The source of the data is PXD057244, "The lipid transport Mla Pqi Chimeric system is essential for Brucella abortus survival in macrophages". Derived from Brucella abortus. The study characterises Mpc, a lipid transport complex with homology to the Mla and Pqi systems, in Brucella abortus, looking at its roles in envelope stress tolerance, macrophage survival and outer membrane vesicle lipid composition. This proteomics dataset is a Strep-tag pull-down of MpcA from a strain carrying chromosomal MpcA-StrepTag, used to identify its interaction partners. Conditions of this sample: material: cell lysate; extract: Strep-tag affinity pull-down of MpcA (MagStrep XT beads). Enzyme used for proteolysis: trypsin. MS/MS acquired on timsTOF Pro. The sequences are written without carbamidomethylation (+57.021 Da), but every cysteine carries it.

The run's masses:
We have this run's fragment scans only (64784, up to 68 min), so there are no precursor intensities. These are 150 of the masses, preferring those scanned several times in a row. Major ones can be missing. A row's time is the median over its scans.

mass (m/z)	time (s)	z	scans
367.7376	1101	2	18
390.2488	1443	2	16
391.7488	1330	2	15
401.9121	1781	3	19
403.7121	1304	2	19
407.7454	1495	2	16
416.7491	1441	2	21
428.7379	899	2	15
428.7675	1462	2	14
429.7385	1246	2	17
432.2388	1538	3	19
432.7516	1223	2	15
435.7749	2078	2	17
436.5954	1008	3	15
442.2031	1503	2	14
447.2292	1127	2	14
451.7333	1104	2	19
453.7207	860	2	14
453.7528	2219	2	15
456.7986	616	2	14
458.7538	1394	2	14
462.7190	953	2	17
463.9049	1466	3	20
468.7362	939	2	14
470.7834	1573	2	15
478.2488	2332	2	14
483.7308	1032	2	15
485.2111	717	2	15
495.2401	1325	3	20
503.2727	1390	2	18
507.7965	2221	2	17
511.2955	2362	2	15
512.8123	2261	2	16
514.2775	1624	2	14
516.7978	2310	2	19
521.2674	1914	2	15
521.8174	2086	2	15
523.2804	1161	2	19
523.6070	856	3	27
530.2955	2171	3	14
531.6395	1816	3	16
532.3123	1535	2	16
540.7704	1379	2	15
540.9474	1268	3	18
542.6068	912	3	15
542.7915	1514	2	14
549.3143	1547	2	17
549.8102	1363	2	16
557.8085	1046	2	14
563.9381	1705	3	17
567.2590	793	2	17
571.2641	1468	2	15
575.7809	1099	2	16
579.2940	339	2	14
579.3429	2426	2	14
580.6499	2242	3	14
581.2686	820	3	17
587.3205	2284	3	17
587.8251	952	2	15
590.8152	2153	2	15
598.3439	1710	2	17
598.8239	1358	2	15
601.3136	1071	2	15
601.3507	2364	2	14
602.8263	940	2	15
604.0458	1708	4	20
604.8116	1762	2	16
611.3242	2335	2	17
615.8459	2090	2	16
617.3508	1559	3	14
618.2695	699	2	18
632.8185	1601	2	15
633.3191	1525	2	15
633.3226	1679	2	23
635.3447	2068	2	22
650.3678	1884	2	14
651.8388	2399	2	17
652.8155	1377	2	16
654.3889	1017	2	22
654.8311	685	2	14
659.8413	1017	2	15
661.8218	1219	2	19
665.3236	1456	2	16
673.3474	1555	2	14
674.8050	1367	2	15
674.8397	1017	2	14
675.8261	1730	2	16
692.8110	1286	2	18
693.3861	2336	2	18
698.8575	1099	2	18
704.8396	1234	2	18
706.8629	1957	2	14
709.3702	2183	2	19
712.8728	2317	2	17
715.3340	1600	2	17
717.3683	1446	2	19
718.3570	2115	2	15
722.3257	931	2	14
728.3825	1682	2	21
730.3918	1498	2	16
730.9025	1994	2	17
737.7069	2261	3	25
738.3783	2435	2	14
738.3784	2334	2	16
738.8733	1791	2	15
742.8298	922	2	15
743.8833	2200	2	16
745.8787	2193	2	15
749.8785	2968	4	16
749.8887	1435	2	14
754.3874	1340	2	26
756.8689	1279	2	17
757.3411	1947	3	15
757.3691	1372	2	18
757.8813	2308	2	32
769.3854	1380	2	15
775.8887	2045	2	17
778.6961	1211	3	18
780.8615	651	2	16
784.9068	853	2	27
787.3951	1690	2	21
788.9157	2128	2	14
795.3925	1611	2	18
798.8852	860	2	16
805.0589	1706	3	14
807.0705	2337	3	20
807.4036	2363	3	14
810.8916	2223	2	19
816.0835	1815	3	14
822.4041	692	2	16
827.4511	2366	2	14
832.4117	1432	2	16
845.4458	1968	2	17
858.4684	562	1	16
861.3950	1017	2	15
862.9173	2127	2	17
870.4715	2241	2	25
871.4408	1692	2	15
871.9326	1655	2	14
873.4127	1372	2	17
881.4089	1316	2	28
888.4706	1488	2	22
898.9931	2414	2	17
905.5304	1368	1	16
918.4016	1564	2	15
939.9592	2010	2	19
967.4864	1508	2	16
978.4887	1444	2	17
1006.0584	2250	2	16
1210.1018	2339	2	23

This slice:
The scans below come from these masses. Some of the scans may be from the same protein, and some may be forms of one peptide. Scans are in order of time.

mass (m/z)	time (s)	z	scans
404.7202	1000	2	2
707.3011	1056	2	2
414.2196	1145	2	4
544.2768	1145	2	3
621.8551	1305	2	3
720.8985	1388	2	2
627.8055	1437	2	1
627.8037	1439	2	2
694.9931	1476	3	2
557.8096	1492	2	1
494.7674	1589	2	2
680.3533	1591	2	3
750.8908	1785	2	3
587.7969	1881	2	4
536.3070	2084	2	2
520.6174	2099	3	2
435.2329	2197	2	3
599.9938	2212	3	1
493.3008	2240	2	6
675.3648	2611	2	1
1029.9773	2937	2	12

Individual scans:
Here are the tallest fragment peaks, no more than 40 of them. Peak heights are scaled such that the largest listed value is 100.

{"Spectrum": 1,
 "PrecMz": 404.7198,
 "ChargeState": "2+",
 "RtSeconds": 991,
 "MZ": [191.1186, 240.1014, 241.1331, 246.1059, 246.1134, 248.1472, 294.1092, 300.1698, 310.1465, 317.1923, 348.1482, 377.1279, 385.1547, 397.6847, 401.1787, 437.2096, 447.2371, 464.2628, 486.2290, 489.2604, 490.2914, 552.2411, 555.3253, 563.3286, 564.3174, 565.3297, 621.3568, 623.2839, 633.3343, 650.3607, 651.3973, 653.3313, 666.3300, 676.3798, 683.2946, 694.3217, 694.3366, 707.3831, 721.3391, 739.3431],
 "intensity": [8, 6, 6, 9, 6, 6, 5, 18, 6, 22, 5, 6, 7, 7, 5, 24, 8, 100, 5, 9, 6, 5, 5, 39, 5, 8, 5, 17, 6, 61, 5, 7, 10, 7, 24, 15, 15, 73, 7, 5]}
What each peak is: 464.2628 -> y4 | 707.3831 -> y7 | 650.3607 -> y6 | 563.3286 -> y5 | 317.1923 -> y3 | 300.1698 -> y3-NH3 | 246.1059 -> b3 | 447.2371 -> y4-NH3 | 633.3343 -> y6-NH3
Shortlist:
1. TGSVFAAR 99%

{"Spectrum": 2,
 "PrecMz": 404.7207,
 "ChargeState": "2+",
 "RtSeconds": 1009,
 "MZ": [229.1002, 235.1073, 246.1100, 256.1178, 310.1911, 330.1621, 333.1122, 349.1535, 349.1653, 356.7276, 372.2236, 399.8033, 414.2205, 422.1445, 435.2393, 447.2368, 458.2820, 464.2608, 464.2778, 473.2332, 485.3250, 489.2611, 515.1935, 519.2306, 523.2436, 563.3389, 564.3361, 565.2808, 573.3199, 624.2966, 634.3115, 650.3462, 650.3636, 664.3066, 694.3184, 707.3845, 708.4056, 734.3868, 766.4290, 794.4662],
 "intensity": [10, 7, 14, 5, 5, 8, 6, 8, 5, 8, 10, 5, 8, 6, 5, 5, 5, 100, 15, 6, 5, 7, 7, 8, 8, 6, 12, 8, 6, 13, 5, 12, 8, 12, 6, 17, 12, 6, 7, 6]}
The same precursor as scan 1 and at about the same time. Shared peaks include that scan's b3, y4, y5, y6 and y7.
What each peak is: 464.2608 -> y4 | 707.3845 -> y7 | 246.1100 -> b3 | 650.3636 -> y6 | 563.3389 -> y5 | 634.3115 -> b7 | 447.2368 -> y4-NH3
Shortlist:
1. TGSVFAAR 99%

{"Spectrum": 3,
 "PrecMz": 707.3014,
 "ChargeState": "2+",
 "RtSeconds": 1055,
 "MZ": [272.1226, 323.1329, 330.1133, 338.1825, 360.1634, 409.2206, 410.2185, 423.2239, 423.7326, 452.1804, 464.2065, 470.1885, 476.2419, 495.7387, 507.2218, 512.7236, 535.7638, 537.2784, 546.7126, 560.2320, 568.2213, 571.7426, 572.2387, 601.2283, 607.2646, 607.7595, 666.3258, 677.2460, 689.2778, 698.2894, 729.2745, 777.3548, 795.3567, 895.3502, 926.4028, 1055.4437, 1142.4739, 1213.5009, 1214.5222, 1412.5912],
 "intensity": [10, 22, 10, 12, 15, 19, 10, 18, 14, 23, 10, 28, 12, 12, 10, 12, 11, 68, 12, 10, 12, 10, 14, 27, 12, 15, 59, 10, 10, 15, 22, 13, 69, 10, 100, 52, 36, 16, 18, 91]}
What each peak is: 926.4028 -> y7 | 795.3567 -> y6 | 537.2784 -> y4 | 666.3258 -> y5 | 1055.4437 -> y8 | 1142.4739 -> y9 | 470.1885 -> b5-H2O | 601.2283 -> b6-H2O | 409.2206 -> y3 | 1213.5009 -> y10 | 698.2894 -> p-H2O²⁺ | 572.2387 -> y9²⁺ 13C | 777.3548 -> y6-H2O | 338.1825 -> y2 | 607.2646 -> y10²⁺ | 571.7426 -> y9²⁺ | 272.1226 -> b3
Shortlist:
1. EAASEMEEQAYR 99%

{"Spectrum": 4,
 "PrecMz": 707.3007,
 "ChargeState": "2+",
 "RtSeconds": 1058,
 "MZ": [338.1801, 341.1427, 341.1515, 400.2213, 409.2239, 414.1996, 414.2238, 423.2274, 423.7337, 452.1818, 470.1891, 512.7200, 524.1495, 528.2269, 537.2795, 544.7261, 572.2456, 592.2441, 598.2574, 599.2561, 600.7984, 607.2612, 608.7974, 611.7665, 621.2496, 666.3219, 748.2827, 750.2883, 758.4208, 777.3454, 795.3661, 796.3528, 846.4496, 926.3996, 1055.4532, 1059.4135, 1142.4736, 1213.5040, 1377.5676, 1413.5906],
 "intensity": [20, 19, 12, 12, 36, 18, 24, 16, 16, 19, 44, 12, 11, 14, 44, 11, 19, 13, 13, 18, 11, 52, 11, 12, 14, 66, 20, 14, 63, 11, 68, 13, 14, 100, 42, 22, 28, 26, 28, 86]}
Same precursor as scan 3 and at about the same time. Recurring here: scan 3's y4, y5, y6, y7, y8, y9, y10 and y10²⁺.
What each peak is: 926.3996 -> y7 | 1413.5906 -> p | 795.3661 -> y6 | 666.3219 -> y5 | 607.2612 -> y10²⁺ | 537.2795 -> y4 | 470.1891 -> b5-H2O | 1055.4532 -> y8 | 409.2239 -> y3 | 1142.4736 -> y9 | 1213.5040 -> y10 | 1059.4135 -> b10-NH3 | 748.2827 -> b7 | 338.1801 -> y2 | 341.1427 -> b4-H2O | 528.2269 -> y8²⁺ | 598.2574 -> y10-H2O²⁺ | 777.3454 -> y6-H2O
Shortlist:
1. EAASEMEEQAYR 99%

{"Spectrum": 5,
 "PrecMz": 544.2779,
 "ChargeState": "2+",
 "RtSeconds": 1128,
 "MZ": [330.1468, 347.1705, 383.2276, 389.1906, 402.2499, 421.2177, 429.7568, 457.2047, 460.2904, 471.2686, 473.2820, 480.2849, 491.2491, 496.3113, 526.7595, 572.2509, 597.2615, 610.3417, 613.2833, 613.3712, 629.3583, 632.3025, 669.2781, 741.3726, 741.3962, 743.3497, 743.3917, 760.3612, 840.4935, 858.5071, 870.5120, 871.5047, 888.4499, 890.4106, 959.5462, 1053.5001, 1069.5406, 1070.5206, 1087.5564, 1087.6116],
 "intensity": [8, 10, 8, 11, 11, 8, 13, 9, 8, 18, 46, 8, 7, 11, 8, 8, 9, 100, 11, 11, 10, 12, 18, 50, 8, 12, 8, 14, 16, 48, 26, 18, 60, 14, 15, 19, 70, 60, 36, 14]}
What each peak is: 610.3417 -> y5 | 888.4499 -> y7 | 473.2820 -> y4 | 669.2781 -> b6-NH3 | 402.2499 -> y3 | 347.1705 -> b3 | 597.2615 -> b5-H2O | 330.1468 -> b3-NH3
Shortlist:
1. QAFMHAINR 99%

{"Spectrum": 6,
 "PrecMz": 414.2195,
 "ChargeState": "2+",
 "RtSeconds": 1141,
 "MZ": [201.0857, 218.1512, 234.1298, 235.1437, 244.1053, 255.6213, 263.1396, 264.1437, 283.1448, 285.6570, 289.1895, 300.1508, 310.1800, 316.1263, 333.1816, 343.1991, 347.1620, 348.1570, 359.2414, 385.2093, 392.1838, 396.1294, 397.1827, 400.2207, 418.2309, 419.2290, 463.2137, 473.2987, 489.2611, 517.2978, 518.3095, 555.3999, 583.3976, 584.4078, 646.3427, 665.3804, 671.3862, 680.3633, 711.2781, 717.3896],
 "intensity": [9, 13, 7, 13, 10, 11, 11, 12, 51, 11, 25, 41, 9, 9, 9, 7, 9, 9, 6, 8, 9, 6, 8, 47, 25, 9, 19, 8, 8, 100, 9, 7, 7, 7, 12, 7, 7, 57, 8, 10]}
What each peak is: 517.2978 -> y5 | 680.3633 -> y6 | 283.1448 -> a2 | 400.2207 -> y4-H2O | 289.1895 -> y3 | 418.2309 -> y4 | 218.1512 -> y2 | 235.1437 -> int YV-CO | 263.1396 -> int YV | 392.1838 -> int YVE | 201.0857 -> int EA
Shortlist:
1. FYVEAAK 99%

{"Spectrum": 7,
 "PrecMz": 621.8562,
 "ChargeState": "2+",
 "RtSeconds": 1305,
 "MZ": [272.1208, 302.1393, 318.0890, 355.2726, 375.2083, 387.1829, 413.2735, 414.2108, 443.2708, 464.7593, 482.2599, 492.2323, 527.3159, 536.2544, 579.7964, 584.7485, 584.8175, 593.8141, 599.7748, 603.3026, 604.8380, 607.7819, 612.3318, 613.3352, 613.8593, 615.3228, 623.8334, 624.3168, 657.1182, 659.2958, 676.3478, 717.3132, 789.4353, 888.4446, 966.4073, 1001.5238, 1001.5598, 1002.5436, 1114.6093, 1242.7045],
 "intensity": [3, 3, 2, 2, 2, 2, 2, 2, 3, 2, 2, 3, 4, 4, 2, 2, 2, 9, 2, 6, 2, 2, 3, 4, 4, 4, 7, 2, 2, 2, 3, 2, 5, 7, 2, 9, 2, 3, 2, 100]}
What each peak is: 1242.7045 -> p | 1001.5238 -> y9 | 888.4446 -> y8 | 603.3026 -> y5 | 613.3352 -> p-NH3²⁺ | 527.3159 -> b5 | 1114.6093 -> y10 | 387.1829 -> y3-NH3 | 355.2726 -> b3
Shortlist:
1. KLLGDLAQQEK 99%

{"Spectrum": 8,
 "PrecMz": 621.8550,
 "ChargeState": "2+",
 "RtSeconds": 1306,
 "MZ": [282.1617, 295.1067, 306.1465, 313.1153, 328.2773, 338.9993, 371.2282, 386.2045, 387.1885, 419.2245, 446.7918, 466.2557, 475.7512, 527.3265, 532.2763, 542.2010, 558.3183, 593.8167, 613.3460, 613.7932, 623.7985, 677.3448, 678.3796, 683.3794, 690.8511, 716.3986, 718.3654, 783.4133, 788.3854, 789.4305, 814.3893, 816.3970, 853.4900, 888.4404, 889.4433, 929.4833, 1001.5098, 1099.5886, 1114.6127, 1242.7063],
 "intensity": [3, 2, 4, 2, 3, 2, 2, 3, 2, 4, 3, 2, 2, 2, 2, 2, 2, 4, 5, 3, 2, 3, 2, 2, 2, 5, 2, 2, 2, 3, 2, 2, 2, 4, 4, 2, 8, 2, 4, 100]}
The same precursor as scan 7 and at about the same time. Shared peaks include that scan's b5, y8, y9 and y10.
What each peak is: 1242.7063 -> p | 1001.5098 -> y9 | 613.3460 -> p-NH3²⁺ | 716.3986 -> y6 | 1114.6127 -> y10 | 888.4404 -> y8 | 386.2045 -> y3-H2O | 814.3893 -> y7-NH3 | 387.1885 -> y3-NH3 | 527.3265 -> b5 | 532.2763 -> y4
Shortlist:
1. KLLGDLAQQEK 99%

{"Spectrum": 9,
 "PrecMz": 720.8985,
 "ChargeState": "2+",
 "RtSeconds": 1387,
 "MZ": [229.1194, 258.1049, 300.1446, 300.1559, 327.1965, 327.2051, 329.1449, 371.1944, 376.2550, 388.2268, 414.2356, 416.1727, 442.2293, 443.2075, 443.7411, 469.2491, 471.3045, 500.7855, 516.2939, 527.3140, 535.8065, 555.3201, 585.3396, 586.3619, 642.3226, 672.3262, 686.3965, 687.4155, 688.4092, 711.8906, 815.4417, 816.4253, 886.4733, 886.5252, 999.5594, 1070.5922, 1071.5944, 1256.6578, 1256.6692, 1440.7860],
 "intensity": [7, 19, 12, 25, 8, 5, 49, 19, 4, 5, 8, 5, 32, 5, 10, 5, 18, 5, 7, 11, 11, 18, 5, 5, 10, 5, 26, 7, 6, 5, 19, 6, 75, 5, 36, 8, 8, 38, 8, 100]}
What each peak is: 1440.7860 -> p | 886.4733 -> y8 | 1256.6578 -> y12 | 999.5594 -> y9 | 442.2293 -> b5 | 686.3965 -> y6 | 300.1559 -> b3 | 371.1944 -> b4 | 815.4417 -> y7 | 471.3045 -> y4 | 555.3201 -> b6 | 535.8065 -> y10²⁺ | 443.7411 -> y8²⁺ | 414.2356 -> a5 | 1071.5944 -> y10 13C | 1070.5922 -> y10 | 229.1194 -> int LD | 711.8906 -> p-H2O²⁺ | 327.2051 -> int AALA | 585.3396 -> y5
Shortlist:
1. ALDAALAETNPAKR 99%

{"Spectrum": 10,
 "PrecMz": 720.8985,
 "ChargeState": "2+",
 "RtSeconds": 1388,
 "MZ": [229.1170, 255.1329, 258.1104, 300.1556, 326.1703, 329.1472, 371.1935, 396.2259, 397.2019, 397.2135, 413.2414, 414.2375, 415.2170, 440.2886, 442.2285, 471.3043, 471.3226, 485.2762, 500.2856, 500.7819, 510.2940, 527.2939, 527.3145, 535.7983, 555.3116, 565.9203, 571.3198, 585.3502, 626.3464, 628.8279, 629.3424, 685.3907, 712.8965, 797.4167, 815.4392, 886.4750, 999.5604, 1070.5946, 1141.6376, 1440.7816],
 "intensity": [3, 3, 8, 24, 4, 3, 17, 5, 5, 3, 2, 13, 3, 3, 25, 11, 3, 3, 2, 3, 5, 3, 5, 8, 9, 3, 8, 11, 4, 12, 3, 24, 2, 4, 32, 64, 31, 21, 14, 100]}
The same precursor as scan 9 and at about the same time. Shared peaks include that scan's b6, y4, y5, y7, y8, y9, y10 and y10²⁺.
What each peak is: 1440.7816 -> p | 886.4750 -> y8 | 815.4392 -> y7 | 999.5604 -> y9 | 442.2285 -> b5 | 300.1556 -> b3 | 1070.5946 -> y10 | 371.1935 -> b4 | 1141.6376 -> y11 | 414.2375 -> a5 | 628.8279 -> y12²⁺ | 471.3043 -> y4 | 585.3502 -> y5 | 555.3116 -> b6 | 571.3198 -> y11²⁺ | 535.7983 -> y10²⁺ | 258.1104 -> int DAA | 797.4167 -> y7-H2O | 626.3464 -> b7 | 229.1170 -> int LD | 527.2939 -> y10-NH3²⁺ | 415.2170 -> int LAET | 500.2856 -> y9²⁺
Shortlist:
1. ALDAALAETNPAKR 99%

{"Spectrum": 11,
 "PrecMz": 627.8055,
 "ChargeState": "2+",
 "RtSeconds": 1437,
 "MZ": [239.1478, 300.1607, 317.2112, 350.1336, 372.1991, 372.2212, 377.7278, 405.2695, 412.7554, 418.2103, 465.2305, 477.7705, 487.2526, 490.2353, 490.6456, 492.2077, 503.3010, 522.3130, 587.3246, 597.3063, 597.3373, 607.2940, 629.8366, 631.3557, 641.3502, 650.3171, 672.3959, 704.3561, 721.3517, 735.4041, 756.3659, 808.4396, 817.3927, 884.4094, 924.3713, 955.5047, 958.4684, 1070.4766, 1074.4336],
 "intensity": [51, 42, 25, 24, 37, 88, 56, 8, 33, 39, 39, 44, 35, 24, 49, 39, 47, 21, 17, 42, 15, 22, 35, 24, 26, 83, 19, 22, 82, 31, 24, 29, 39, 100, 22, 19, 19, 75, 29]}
What each peak is: 884.4094 -> y7 | 372.2212 -> y3 | 650.3171 -> y5 | 721.3517 -> y6 | 1070.4766 -> y9 | 300.1607 -> b3 | 487.2526 -> y4 | 350.1336 -> int DAY
Shortlist:
1. AIDAYAYDPQK 99%

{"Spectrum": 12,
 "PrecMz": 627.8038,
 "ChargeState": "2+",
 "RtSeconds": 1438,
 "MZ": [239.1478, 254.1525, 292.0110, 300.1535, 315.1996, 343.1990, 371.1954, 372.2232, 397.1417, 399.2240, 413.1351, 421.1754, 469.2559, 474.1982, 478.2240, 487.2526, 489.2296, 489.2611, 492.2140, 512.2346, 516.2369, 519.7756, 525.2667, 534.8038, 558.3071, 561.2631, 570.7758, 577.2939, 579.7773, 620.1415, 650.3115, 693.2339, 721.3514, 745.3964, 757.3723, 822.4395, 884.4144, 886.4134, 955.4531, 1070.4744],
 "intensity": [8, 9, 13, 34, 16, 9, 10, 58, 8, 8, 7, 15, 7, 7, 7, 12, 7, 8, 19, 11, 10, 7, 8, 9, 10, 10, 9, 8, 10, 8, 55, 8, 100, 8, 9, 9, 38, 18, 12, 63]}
Same precursor as scan 11 and at about the same time. The peaks in common include that scan's b3, y3, y4, y5, y6, y7 and y9.
What each peak is: 721.3514 -> y6 | 1070.4744 -> y9 | 372.2232 -> y3 | 650.3115 -> y5 | 884.4144 -> y7 | 300.1535 -> b3 | 487.2526 -> y4 | 955.4531 -> y8 | 371.1954 -> b4 | 516.2369 -> b5-H2O | 343.1990 -> a4 | 478.2240 -> y8²⁺
Shortlist:
1. AIDAYAYDPQK 99%

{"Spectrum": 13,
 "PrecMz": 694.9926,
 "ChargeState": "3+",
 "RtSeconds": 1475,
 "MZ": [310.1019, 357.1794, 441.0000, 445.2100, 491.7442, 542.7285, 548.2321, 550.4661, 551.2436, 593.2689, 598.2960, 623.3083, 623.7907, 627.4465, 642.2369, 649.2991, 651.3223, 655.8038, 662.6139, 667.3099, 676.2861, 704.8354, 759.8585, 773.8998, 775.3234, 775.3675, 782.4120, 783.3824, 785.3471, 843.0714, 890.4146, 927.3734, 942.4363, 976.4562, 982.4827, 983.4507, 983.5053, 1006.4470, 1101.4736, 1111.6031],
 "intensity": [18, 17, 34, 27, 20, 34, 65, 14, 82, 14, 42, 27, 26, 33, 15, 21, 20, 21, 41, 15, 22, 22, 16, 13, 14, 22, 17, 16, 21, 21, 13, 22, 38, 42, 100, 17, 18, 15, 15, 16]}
What each peak is: 982.4827 -> b9 | 551.2436 -> y9²⁺ | 548.2321 -> y4 | 542.7285 -> y9-NH3²⁺ | 445.2100 -> y7²⁺ | 676.2861 -> y5 | 775.3675 -> y6 | 649.2991 -> b6-H2O | 491.7442 -> b9²⁺ | 759.8585 -> b14-NH3²⁺ | 667.3099 -> b6 | 1006.4470 -> y17²⁺ | 1101.4736 -> y9 | 890.4146 -> b16²⁺
Shortlist:
1. AESLEHTLTPDNVQDEER 90%

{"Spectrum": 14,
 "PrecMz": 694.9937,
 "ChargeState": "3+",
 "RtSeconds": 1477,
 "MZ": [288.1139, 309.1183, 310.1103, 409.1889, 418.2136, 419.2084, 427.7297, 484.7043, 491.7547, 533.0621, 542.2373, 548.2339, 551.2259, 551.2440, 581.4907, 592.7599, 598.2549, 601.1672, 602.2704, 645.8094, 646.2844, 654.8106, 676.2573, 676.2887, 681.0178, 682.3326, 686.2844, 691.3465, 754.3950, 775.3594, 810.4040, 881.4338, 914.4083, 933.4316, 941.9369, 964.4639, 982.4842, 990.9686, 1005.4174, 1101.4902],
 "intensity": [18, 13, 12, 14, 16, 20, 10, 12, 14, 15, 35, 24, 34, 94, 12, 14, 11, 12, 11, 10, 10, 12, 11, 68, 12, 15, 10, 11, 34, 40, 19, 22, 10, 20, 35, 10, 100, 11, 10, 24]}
The same precursor as scan 13 and at about the same time. Shared peaks include that scan's b9, b9²⁺, y4, y5, y6, y9 and y9²⁺.
What each peak is: 982.4842 -> b9 | 551.2440 -> y9²⁺ | 676.2887 -> y5 | 775.3594 -> y6 | 542.2373 -> y9-H2O²⁺ | 941.9369 -> y16²⁺ | 1101.4902 -> y9 | 548.2339 -> y4 | 881.4338 -> b8 | 933.4316 -> y16-NH3²⁺ | 288.1139 -> b3 | 491.7547 -> b9²⁺ | 592.7599 -> y10-H2O²⁺ | 654.8106 -> b12²⁺ | 646.2844 -> b12-NH3²⁺ | 645.8094 -> b12-H2O²⁺ | 964.4639 -> b9-H2O
Shortlist:
1. AESLEHTLTPDNVQDEER 90%

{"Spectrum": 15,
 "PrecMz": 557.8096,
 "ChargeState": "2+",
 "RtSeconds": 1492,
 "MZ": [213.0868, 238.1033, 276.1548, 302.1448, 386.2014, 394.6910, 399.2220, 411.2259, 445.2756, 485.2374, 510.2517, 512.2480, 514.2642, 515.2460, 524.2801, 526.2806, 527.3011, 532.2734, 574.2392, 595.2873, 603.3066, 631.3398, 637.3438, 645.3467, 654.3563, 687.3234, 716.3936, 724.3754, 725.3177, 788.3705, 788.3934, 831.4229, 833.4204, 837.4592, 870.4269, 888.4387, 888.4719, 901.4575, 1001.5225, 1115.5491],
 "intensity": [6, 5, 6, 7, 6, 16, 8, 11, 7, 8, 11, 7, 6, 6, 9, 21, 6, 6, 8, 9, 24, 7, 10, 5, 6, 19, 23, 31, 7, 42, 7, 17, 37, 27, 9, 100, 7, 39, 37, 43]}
Compared with scan 8, the neutral mass is about 128.09 Da lighter. The peaks in common include scan 8's y4, y6, y8 and y9.
What each peak is: 888.4387 -> y8 | 1001.5225 -> y9 | 603.3066 -> y5 | 716.3936 -> y6 | 831.4229 -> y7 | 870.4269 -> y8-H2O | 399.2220 -> b4 | 386.2014 -> y3-H2O | 515.2460 -> y4-NH3 | 514.2642 -> y4-H2O | 276.1548 -> y2 | 532.2734 -> y4
Shortlist:
1. LLGDLAQQEK 99%
Probably co-isolated: DVITIDHM[Oxidation]R [z=2] - 574.2392 -> y4 | 687.3234 -> y5 | 788.3705 -> y6 | 901.4575 -> y7

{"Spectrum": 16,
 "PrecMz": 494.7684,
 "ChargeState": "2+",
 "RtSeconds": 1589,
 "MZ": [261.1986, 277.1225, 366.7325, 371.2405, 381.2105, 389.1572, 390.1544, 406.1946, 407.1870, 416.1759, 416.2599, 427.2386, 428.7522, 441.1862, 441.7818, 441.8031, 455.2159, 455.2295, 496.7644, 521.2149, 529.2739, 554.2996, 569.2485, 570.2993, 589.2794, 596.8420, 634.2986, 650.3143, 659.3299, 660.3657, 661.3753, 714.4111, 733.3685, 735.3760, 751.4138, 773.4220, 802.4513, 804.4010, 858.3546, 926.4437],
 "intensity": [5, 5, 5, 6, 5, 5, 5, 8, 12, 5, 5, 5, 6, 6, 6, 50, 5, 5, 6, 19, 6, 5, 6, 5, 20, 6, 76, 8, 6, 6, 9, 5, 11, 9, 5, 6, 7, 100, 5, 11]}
What each peak is: 804.4010 -> y7 | 634.2986 -> y5 | 521.2149 -> y4 | 733.3685 -> y6 | 389.1572 -> y3-NH3
Shortlist:
1. AIAVLDACR 99%

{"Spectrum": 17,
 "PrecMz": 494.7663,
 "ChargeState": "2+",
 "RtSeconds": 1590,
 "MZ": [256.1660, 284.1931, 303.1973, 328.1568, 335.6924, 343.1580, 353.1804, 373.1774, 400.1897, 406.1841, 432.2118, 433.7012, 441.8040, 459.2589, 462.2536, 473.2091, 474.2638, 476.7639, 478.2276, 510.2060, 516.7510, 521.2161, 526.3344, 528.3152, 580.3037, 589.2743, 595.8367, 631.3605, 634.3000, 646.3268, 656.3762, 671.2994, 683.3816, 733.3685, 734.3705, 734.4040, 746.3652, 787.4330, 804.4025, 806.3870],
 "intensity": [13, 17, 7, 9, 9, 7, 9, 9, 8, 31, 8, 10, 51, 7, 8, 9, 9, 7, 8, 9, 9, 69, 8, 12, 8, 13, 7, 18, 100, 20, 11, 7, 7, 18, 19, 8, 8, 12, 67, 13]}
Same precursor as scan 16 and at about the same time. The peaks in common include that scan's y4, y5, y6 and y7.
What each peak is: 634.3000 -> y5 | 521.2161 -> y4 | 804.4025 -> y7 | 406.1841 -> y3 | 733.3685 -> y6 | 256.1660 -> b3
Shortlist:
1. AIAVLDACR 99%

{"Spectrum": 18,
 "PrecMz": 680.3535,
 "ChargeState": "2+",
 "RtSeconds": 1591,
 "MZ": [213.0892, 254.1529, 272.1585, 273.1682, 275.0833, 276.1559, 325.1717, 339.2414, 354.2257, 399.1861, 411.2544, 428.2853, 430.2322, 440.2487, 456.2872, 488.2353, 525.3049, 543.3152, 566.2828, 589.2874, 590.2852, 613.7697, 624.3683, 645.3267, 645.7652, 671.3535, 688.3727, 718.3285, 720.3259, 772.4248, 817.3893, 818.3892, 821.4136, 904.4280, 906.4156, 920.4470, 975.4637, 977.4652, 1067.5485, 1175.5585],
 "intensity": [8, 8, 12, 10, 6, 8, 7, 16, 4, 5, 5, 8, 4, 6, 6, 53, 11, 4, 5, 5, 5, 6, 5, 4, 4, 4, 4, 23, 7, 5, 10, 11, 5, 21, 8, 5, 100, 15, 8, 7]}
What each peak is: 975.4637 -> y9 | 488.2353 -> y4 | 718.3285 -> y6 | 904.4280 -> y8 | 272.1585 -> b3 | 525.3049 -> b6-H2O | 817.3893 -> y7 | 254.1529 -> b3-H2O | 276.1559 -> y2 | 428.2853 -> a5 | 213.0892 -> int PD | 456.2872 -> b5 | 589.2874 -> y5 | 624.3683 -> b7-H2O | 543.3152 -> b6 | 671.3535 -> p-H2O²⁺
Shortlist:
1. LASIASVETPDEK 99%

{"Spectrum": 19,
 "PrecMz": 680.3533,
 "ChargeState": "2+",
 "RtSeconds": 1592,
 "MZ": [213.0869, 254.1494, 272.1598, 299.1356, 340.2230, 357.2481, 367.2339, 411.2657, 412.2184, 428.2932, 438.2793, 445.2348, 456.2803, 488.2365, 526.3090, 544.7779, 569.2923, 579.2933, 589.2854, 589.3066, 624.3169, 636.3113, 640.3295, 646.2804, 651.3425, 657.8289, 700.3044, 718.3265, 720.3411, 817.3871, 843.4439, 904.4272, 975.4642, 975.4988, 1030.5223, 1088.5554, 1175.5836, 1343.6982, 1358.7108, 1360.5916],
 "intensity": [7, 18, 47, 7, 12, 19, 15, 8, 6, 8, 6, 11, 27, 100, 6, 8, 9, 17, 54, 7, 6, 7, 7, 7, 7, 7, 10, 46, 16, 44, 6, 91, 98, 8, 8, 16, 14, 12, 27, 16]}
Same precursor as scan 18 and at about the same time. Recurring here: that scan's b3, b5, y4, y5, y6, y7, y8 and y9.
What each peak is: 488.2365 -> y4 | 975.4642 -> y9 | 904.4272 -> y8 | 589.2854 -> y5 | 272.1598 -> b3 | 718.3265 -> y6 | 817.3871 -> y7 | 456.2803 -> b5 | 254.1494 -> b3-H2O | 579.2933 -> y11-H2O²⁺ | 1088.5554 -> y10 | 367.2339 -> b4-H2O | 1175.5836 -> y11 | 700.3044 -> y6-H2O | 544.7779 -> y10²⁺ | 213.0869 -> int PD | 438.2793 -> b5-H2O
Shortlist:
1. LASIASVETPDEK 99%

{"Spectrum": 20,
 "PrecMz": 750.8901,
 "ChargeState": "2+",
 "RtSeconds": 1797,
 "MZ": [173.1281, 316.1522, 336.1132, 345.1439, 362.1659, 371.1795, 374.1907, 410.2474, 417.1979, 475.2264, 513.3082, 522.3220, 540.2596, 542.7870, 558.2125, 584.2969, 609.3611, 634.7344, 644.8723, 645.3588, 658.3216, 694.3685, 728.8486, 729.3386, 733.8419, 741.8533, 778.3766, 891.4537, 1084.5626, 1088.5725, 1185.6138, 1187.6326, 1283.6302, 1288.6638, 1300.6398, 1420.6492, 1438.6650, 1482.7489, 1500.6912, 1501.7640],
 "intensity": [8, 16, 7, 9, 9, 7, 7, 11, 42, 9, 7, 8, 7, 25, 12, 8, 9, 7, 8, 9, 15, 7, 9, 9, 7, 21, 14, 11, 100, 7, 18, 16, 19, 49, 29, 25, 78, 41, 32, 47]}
What each peak is: 1084.5626 -> y9 | 417.1979 -> b4 | 1300.6398 -> y11 | 542.7870 -> y9²⁺ | 1185.6138 -> y10 | 316.1522 -> b3 | 609.3611 -> y5 | 173.1281 -> a2
Shortlist:
1. TVDTPTYNSIVYK 90%

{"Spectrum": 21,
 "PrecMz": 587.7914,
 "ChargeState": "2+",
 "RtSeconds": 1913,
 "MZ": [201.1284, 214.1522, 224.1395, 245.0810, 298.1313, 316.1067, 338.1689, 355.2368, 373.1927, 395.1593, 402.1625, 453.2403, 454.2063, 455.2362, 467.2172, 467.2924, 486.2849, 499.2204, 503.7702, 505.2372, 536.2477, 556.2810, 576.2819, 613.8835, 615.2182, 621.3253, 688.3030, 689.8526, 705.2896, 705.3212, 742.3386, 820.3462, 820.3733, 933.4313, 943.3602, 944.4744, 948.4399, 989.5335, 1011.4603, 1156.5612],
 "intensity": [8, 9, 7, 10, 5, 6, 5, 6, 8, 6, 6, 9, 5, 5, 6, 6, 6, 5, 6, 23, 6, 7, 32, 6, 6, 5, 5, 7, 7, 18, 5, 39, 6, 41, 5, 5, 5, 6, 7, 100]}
What each peak is: 933.4313 -> y8 | 820.3462 -> y7 | 576.2819 -> y5 | 505.2372 -> y4 | 705.3212 -> y6 | 214.1522 -> a2 | 453.2403 -> b4-NH3 | 224.1395 -> b2-H2O | 1011.4603 -> b9-NH3 | 355.2368 -> b3 | 402.1625 -> y7-NH3²⁺ | 467.2172 -> y8²⁺ | 688.3030 -> y6-NH3
Shortlist:
1. QLLDEAGWDK 99%

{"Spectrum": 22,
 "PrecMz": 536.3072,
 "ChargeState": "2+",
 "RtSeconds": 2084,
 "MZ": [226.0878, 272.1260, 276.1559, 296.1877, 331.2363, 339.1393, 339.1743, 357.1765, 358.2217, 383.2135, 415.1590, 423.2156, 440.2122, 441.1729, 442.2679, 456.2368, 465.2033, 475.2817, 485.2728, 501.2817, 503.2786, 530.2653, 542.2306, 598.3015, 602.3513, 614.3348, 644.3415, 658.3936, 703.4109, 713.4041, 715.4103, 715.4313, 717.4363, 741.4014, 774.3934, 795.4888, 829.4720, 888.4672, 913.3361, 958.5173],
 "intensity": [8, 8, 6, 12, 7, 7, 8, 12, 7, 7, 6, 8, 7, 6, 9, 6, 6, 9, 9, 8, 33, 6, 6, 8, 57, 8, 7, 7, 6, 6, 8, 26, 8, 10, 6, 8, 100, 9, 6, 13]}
What each peak is: 829.4720 -> y8 | 602.3513 -> y6 | 503.2786 -> y5 | 715.4313 -> y7 | 958.5173 -> y9 | 357.1765 -> b3 | 485.2728 -> y5-H2O | 272.1260 -> int VGD | 358.2217 -> y7²⁺ | 331.2363 -> y3
Shortlist:
1. LENIVGDLAK 99%

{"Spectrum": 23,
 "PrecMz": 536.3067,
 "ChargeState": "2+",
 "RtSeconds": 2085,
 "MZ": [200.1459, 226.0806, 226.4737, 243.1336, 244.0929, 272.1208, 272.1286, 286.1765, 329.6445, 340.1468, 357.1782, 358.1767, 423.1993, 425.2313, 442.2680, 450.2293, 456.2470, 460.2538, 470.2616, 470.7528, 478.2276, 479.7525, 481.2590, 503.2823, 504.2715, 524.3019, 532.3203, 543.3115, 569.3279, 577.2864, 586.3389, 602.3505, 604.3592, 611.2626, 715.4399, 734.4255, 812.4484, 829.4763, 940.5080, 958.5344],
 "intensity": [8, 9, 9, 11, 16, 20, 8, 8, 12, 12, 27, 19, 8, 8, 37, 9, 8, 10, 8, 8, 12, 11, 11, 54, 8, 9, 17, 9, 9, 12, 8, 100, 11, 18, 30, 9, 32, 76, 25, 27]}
The same precursor as scan 22 and at about the same time. Shared peaks include that scan's b3, y5, y6, y7 and y8.
What each peak is: 602.3505 -> y6 | 829.4763 -> y8 | 503.2823 -> y5 | 442.2680 -> a4 | 812.4484 -> y8-NH3 | 715.4399 -> y7 | 357.1782 -> b3 | 940.5080 -> y9-H2O | 244.0929 -> int EN | 340.1468 -> b3-NH3 | 243.1336 -> b2 | 226.0806 -> int EN-H2O | 569.3279 -> b5 | 456.2470 -> int ENIV | 470.2616 -> b4 | 470.7528 -> y9-H2O²⁺
Shortlist:
1. LENIVGDLAK 99%

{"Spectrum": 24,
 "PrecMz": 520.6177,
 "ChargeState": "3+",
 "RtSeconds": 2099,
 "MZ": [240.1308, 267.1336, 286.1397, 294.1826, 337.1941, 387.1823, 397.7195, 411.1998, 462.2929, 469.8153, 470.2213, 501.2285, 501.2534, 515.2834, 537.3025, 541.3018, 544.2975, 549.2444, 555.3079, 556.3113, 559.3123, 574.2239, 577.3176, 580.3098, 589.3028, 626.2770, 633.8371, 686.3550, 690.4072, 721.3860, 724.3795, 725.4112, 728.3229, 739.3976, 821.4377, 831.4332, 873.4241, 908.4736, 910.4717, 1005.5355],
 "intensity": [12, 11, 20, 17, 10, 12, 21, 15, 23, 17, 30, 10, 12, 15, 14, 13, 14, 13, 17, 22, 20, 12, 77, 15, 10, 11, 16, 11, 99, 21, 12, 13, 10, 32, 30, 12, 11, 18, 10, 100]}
What each peak is: 1005.5355 -> y9 | 690.4072 -> y6 | 577.3176 -> y5 | 739.3976 -> b7 | 821.4377 -> y7 | 462.2929 -> y4 | 721.3860 -> b7-H2O | 559.3123 -> y5-H2O | 908.4736 -> y8 | 555.3079 -> b5 | 537.3025 -> b5-H2O | 337.1941 -> y6-NH3²⁺
Shortlist:
1. LKEPSPSMLDTLTK 90%

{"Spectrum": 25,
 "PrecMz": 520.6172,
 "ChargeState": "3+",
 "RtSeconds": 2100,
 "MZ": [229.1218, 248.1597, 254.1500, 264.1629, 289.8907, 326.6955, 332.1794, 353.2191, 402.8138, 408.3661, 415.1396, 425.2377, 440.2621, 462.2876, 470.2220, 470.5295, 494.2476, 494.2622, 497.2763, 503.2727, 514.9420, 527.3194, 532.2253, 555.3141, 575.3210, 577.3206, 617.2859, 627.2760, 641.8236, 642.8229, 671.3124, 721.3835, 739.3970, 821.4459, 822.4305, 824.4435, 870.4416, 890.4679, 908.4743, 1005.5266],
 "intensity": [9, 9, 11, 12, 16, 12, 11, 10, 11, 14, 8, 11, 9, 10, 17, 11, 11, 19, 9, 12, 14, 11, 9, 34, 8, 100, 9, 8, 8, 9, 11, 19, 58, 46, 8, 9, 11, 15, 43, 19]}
The same precursor as scan 24 and at about the same time. Recurring here: scan 24's b5, b7, y4, y5, y7, y8 and y9.
What each peak is: 577.3206 -> y5 | 739.3970 -> b7 | 821.4459 -> y7 | 908.4743 -> y8 | 555.3141 -> b5 | 494.2622 -> y9-H2O²⁺ | 1005.5266 -> y9 | 721.3835 -> b7-H2O | 890.4679 -> y8-H2O | 514.9420 -> p-NH3³⁺ | 503.2727 -> y9²⁺ | 527.3194 -> a5 | 870.4416 -> b8 | 462.2876 -> y4 | 353.2191 -> b3-H2O | 248.1597 -> y2
Shortlist:
1. LKEPSPSMLDTLTK 99%

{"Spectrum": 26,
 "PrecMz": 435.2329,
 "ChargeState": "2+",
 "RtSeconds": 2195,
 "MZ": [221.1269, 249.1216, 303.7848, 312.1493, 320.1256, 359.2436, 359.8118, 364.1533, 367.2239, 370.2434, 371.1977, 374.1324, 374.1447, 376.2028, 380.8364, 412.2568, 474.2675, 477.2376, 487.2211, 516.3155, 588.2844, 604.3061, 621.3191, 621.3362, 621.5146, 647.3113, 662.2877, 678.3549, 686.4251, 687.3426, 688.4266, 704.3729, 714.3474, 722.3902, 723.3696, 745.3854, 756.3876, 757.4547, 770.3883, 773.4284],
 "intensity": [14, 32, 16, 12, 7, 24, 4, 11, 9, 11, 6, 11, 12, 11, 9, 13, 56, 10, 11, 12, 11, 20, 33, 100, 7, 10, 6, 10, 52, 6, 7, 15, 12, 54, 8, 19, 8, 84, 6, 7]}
What each peak is: 621.3362 -> y5 | 474.2675 -> y4 | 722.3902 -> y6 | 249.1216 -> b2 | 359.2436 -> y3 | 604.3061 -> y5-NH3 | 704.3729 -> y6-H2O | 221.1269 -> a2 | 364.1533 -> int TFD | 477.2376 -> int TFDL
Shortlist:
1. FTFDLAR 90%

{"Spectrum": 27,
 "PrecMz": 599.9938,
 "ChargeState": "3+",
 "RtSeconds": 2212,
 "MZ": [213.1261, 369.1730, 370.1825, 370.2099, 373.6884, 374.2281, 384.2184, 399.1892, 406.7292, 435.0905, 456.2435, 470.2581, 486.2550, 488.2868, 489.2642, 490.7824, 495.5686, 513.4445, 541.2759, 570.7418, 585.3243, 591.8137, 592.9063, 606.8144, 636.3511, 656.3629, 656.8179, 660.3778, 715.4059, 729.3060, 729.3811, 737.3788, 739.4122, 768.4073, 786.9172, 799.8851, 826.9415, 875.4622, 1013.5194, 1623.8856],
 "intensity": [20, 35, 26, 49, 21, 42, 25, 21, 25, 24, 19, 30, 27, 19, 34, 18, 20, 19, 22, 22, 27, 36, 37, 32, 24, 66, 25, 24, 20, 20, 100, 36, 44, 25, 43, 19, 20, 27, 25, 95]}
What each peak is: none
Shortlist: no confident match

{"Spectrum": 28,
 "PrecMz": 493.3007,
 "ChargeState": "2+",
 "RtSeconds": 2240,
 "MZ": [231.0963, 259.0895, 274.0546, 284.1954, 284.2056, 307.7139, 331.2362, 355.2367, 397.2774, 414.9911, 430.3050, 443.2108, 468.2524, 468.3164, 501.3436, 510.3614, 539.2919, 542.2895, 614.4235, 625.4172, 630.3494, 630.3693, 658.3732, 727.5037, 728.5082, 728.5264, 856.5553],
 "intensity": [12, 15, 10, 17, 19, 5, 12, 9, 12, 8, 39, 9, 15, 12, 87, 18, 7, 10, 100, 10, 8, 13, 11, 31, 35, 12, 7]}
What each peak is: 614.4235 -> y6 | 501.3436 -> y5 | 430.3050 -> y4 | 727.5037 -> y7 | 284.1954 -> int LAV | 259.0895 -> b2 | 331.2362 -> y3 | 231.0963 -> a2 | 355.2367 -> int AVIA | 856.5553 -> y8 | 307.7139 -> y6²⁺
Shortlist:
1. EEILAVIAK 99%

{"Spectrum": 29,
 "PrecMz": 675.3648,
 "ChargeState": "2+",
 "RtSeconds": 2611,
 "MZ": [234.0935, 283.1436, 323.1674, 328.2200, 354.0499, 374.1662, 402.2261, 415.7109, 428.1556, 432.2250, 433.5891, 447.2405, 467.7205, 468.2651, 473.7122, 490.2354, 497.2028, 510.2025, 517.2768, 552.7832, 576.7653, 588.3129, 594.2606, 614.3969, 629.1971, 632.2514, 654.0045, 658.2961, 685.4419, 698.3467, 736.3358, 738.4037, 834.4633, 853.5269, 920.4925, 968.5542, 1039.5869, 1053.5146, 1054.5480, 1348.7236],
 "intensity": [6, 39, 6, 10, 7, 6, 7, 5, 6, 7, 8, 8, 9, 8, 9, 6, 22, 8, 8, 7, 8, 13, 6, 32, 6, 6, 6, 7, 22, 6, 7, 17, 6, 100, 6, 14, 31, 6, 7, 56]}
What each peak is: 853.5269 -> y9 | 283.1436 -> a2 | 614.3969 -> y6 | 1039.5869 -> y11 | 685.4419 -> y7 | 497.2028 -> b4 | 968.5542 -> y10 | 736.3358 -> b7 | 594.2606 -> b5
Shortlist:
1. YFADPAAAIAALR 99%

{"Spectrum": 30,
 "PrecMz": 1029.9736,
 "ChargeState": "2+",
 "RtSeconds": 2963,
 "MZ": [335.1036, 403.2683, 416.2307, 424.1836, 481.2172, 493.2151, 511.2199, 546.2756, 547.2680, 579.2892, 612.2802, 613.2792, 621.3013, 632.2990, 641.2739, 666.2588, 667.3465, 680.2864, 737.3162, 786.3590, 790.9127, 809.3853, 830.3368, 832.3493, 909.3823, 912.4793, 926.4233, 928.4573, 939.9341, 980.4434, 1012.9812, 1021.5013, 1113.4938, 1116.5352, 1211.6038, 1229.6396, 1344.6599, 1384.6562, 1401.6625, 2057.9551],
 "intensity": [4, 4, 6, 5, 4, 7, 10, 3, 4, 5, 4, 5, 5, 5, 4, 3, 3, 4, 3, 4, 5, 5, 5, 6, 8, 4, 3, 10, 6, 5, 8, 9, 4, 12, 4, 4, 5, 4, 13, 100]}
What each peak is: none
Shortlist: none found

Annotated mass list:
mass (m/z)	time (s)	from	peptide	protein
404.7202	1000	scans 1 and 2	TGSVFAAR	BruAb2_0792
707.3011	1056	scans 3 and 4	EAASEMEEQAYR	Hypothetical membrane protein (Q57BK1)
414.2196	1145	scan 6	FYVEAAK	Hypothetical membrane protein (Q57BK1)
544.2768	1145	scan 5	QAFMHAINR	BruAb2_0792
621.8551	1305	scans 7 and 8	KLLGDLAQQEK	Hypothetical membrane protein (Q57BK1)
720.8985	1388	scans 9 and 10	ALDAALAETNPAKR	BruAb2_0792
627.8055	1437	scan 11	AIDAYAYDPQK	BruAb2_0792
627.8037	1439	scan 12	AIDAYAYDPQK	BruAb2_0792
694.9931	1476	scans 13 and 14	AESLEHTLTPDNVQDEER	Hypothetical membrane protein (Q57BK1)
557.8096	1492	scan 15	LLGDLAQQEK	Hypothetical membrane protein (Q57BK1)
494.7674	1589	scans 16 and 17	AIAVLDACR	cinA
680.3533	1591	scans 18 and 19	LASIASVETPDEK	BruAb2_0792
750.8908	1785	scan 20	TVDTPTYNSIVYK	BruAb2_0792
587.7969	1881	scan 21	QLLDEAGWDK	BruAb2_0792
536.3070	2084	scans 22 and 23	LENIVGDLAK	BruAb2_0792
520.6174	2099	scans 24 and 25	LKEPSPSMLDTLTK	BruAb2_0792
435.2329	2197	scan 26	FTFDLAR	BruAb2_0792
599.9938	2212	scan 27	unknown	-
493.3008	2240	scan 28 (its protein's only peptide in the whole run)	EEILAVIAK	minE (rests on one peptide)
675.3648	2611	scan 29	YFADPAAAIAALR	BruAb2_0792
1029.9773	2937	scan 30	unknown	-

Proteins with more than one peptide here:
- Scans 1, 2, 5, 9, 10, 11, 12, 18, 19, 20, 21, 22, 23, 24, 25, 26 and 29: 11 peptides of Putative ABC transporter peptide-binding protein BruAb2_0792 (BruAb2_0792, Q577J8). These scans cover residues 74-83, 116-122, 126-146, 152-165, 231-243, 295-303, 331-341, 344-353, 393-405 and 456-469 of its 527 residues.
- Scans 3, 4, 6, 7, 8, 13, 14 and 15: 5 peptides of Hypothetical membrane protein (BruAb1_1664, Q57BK1). These scans cover residues 110-128, 137-147 and 153-170 of its 327 residues.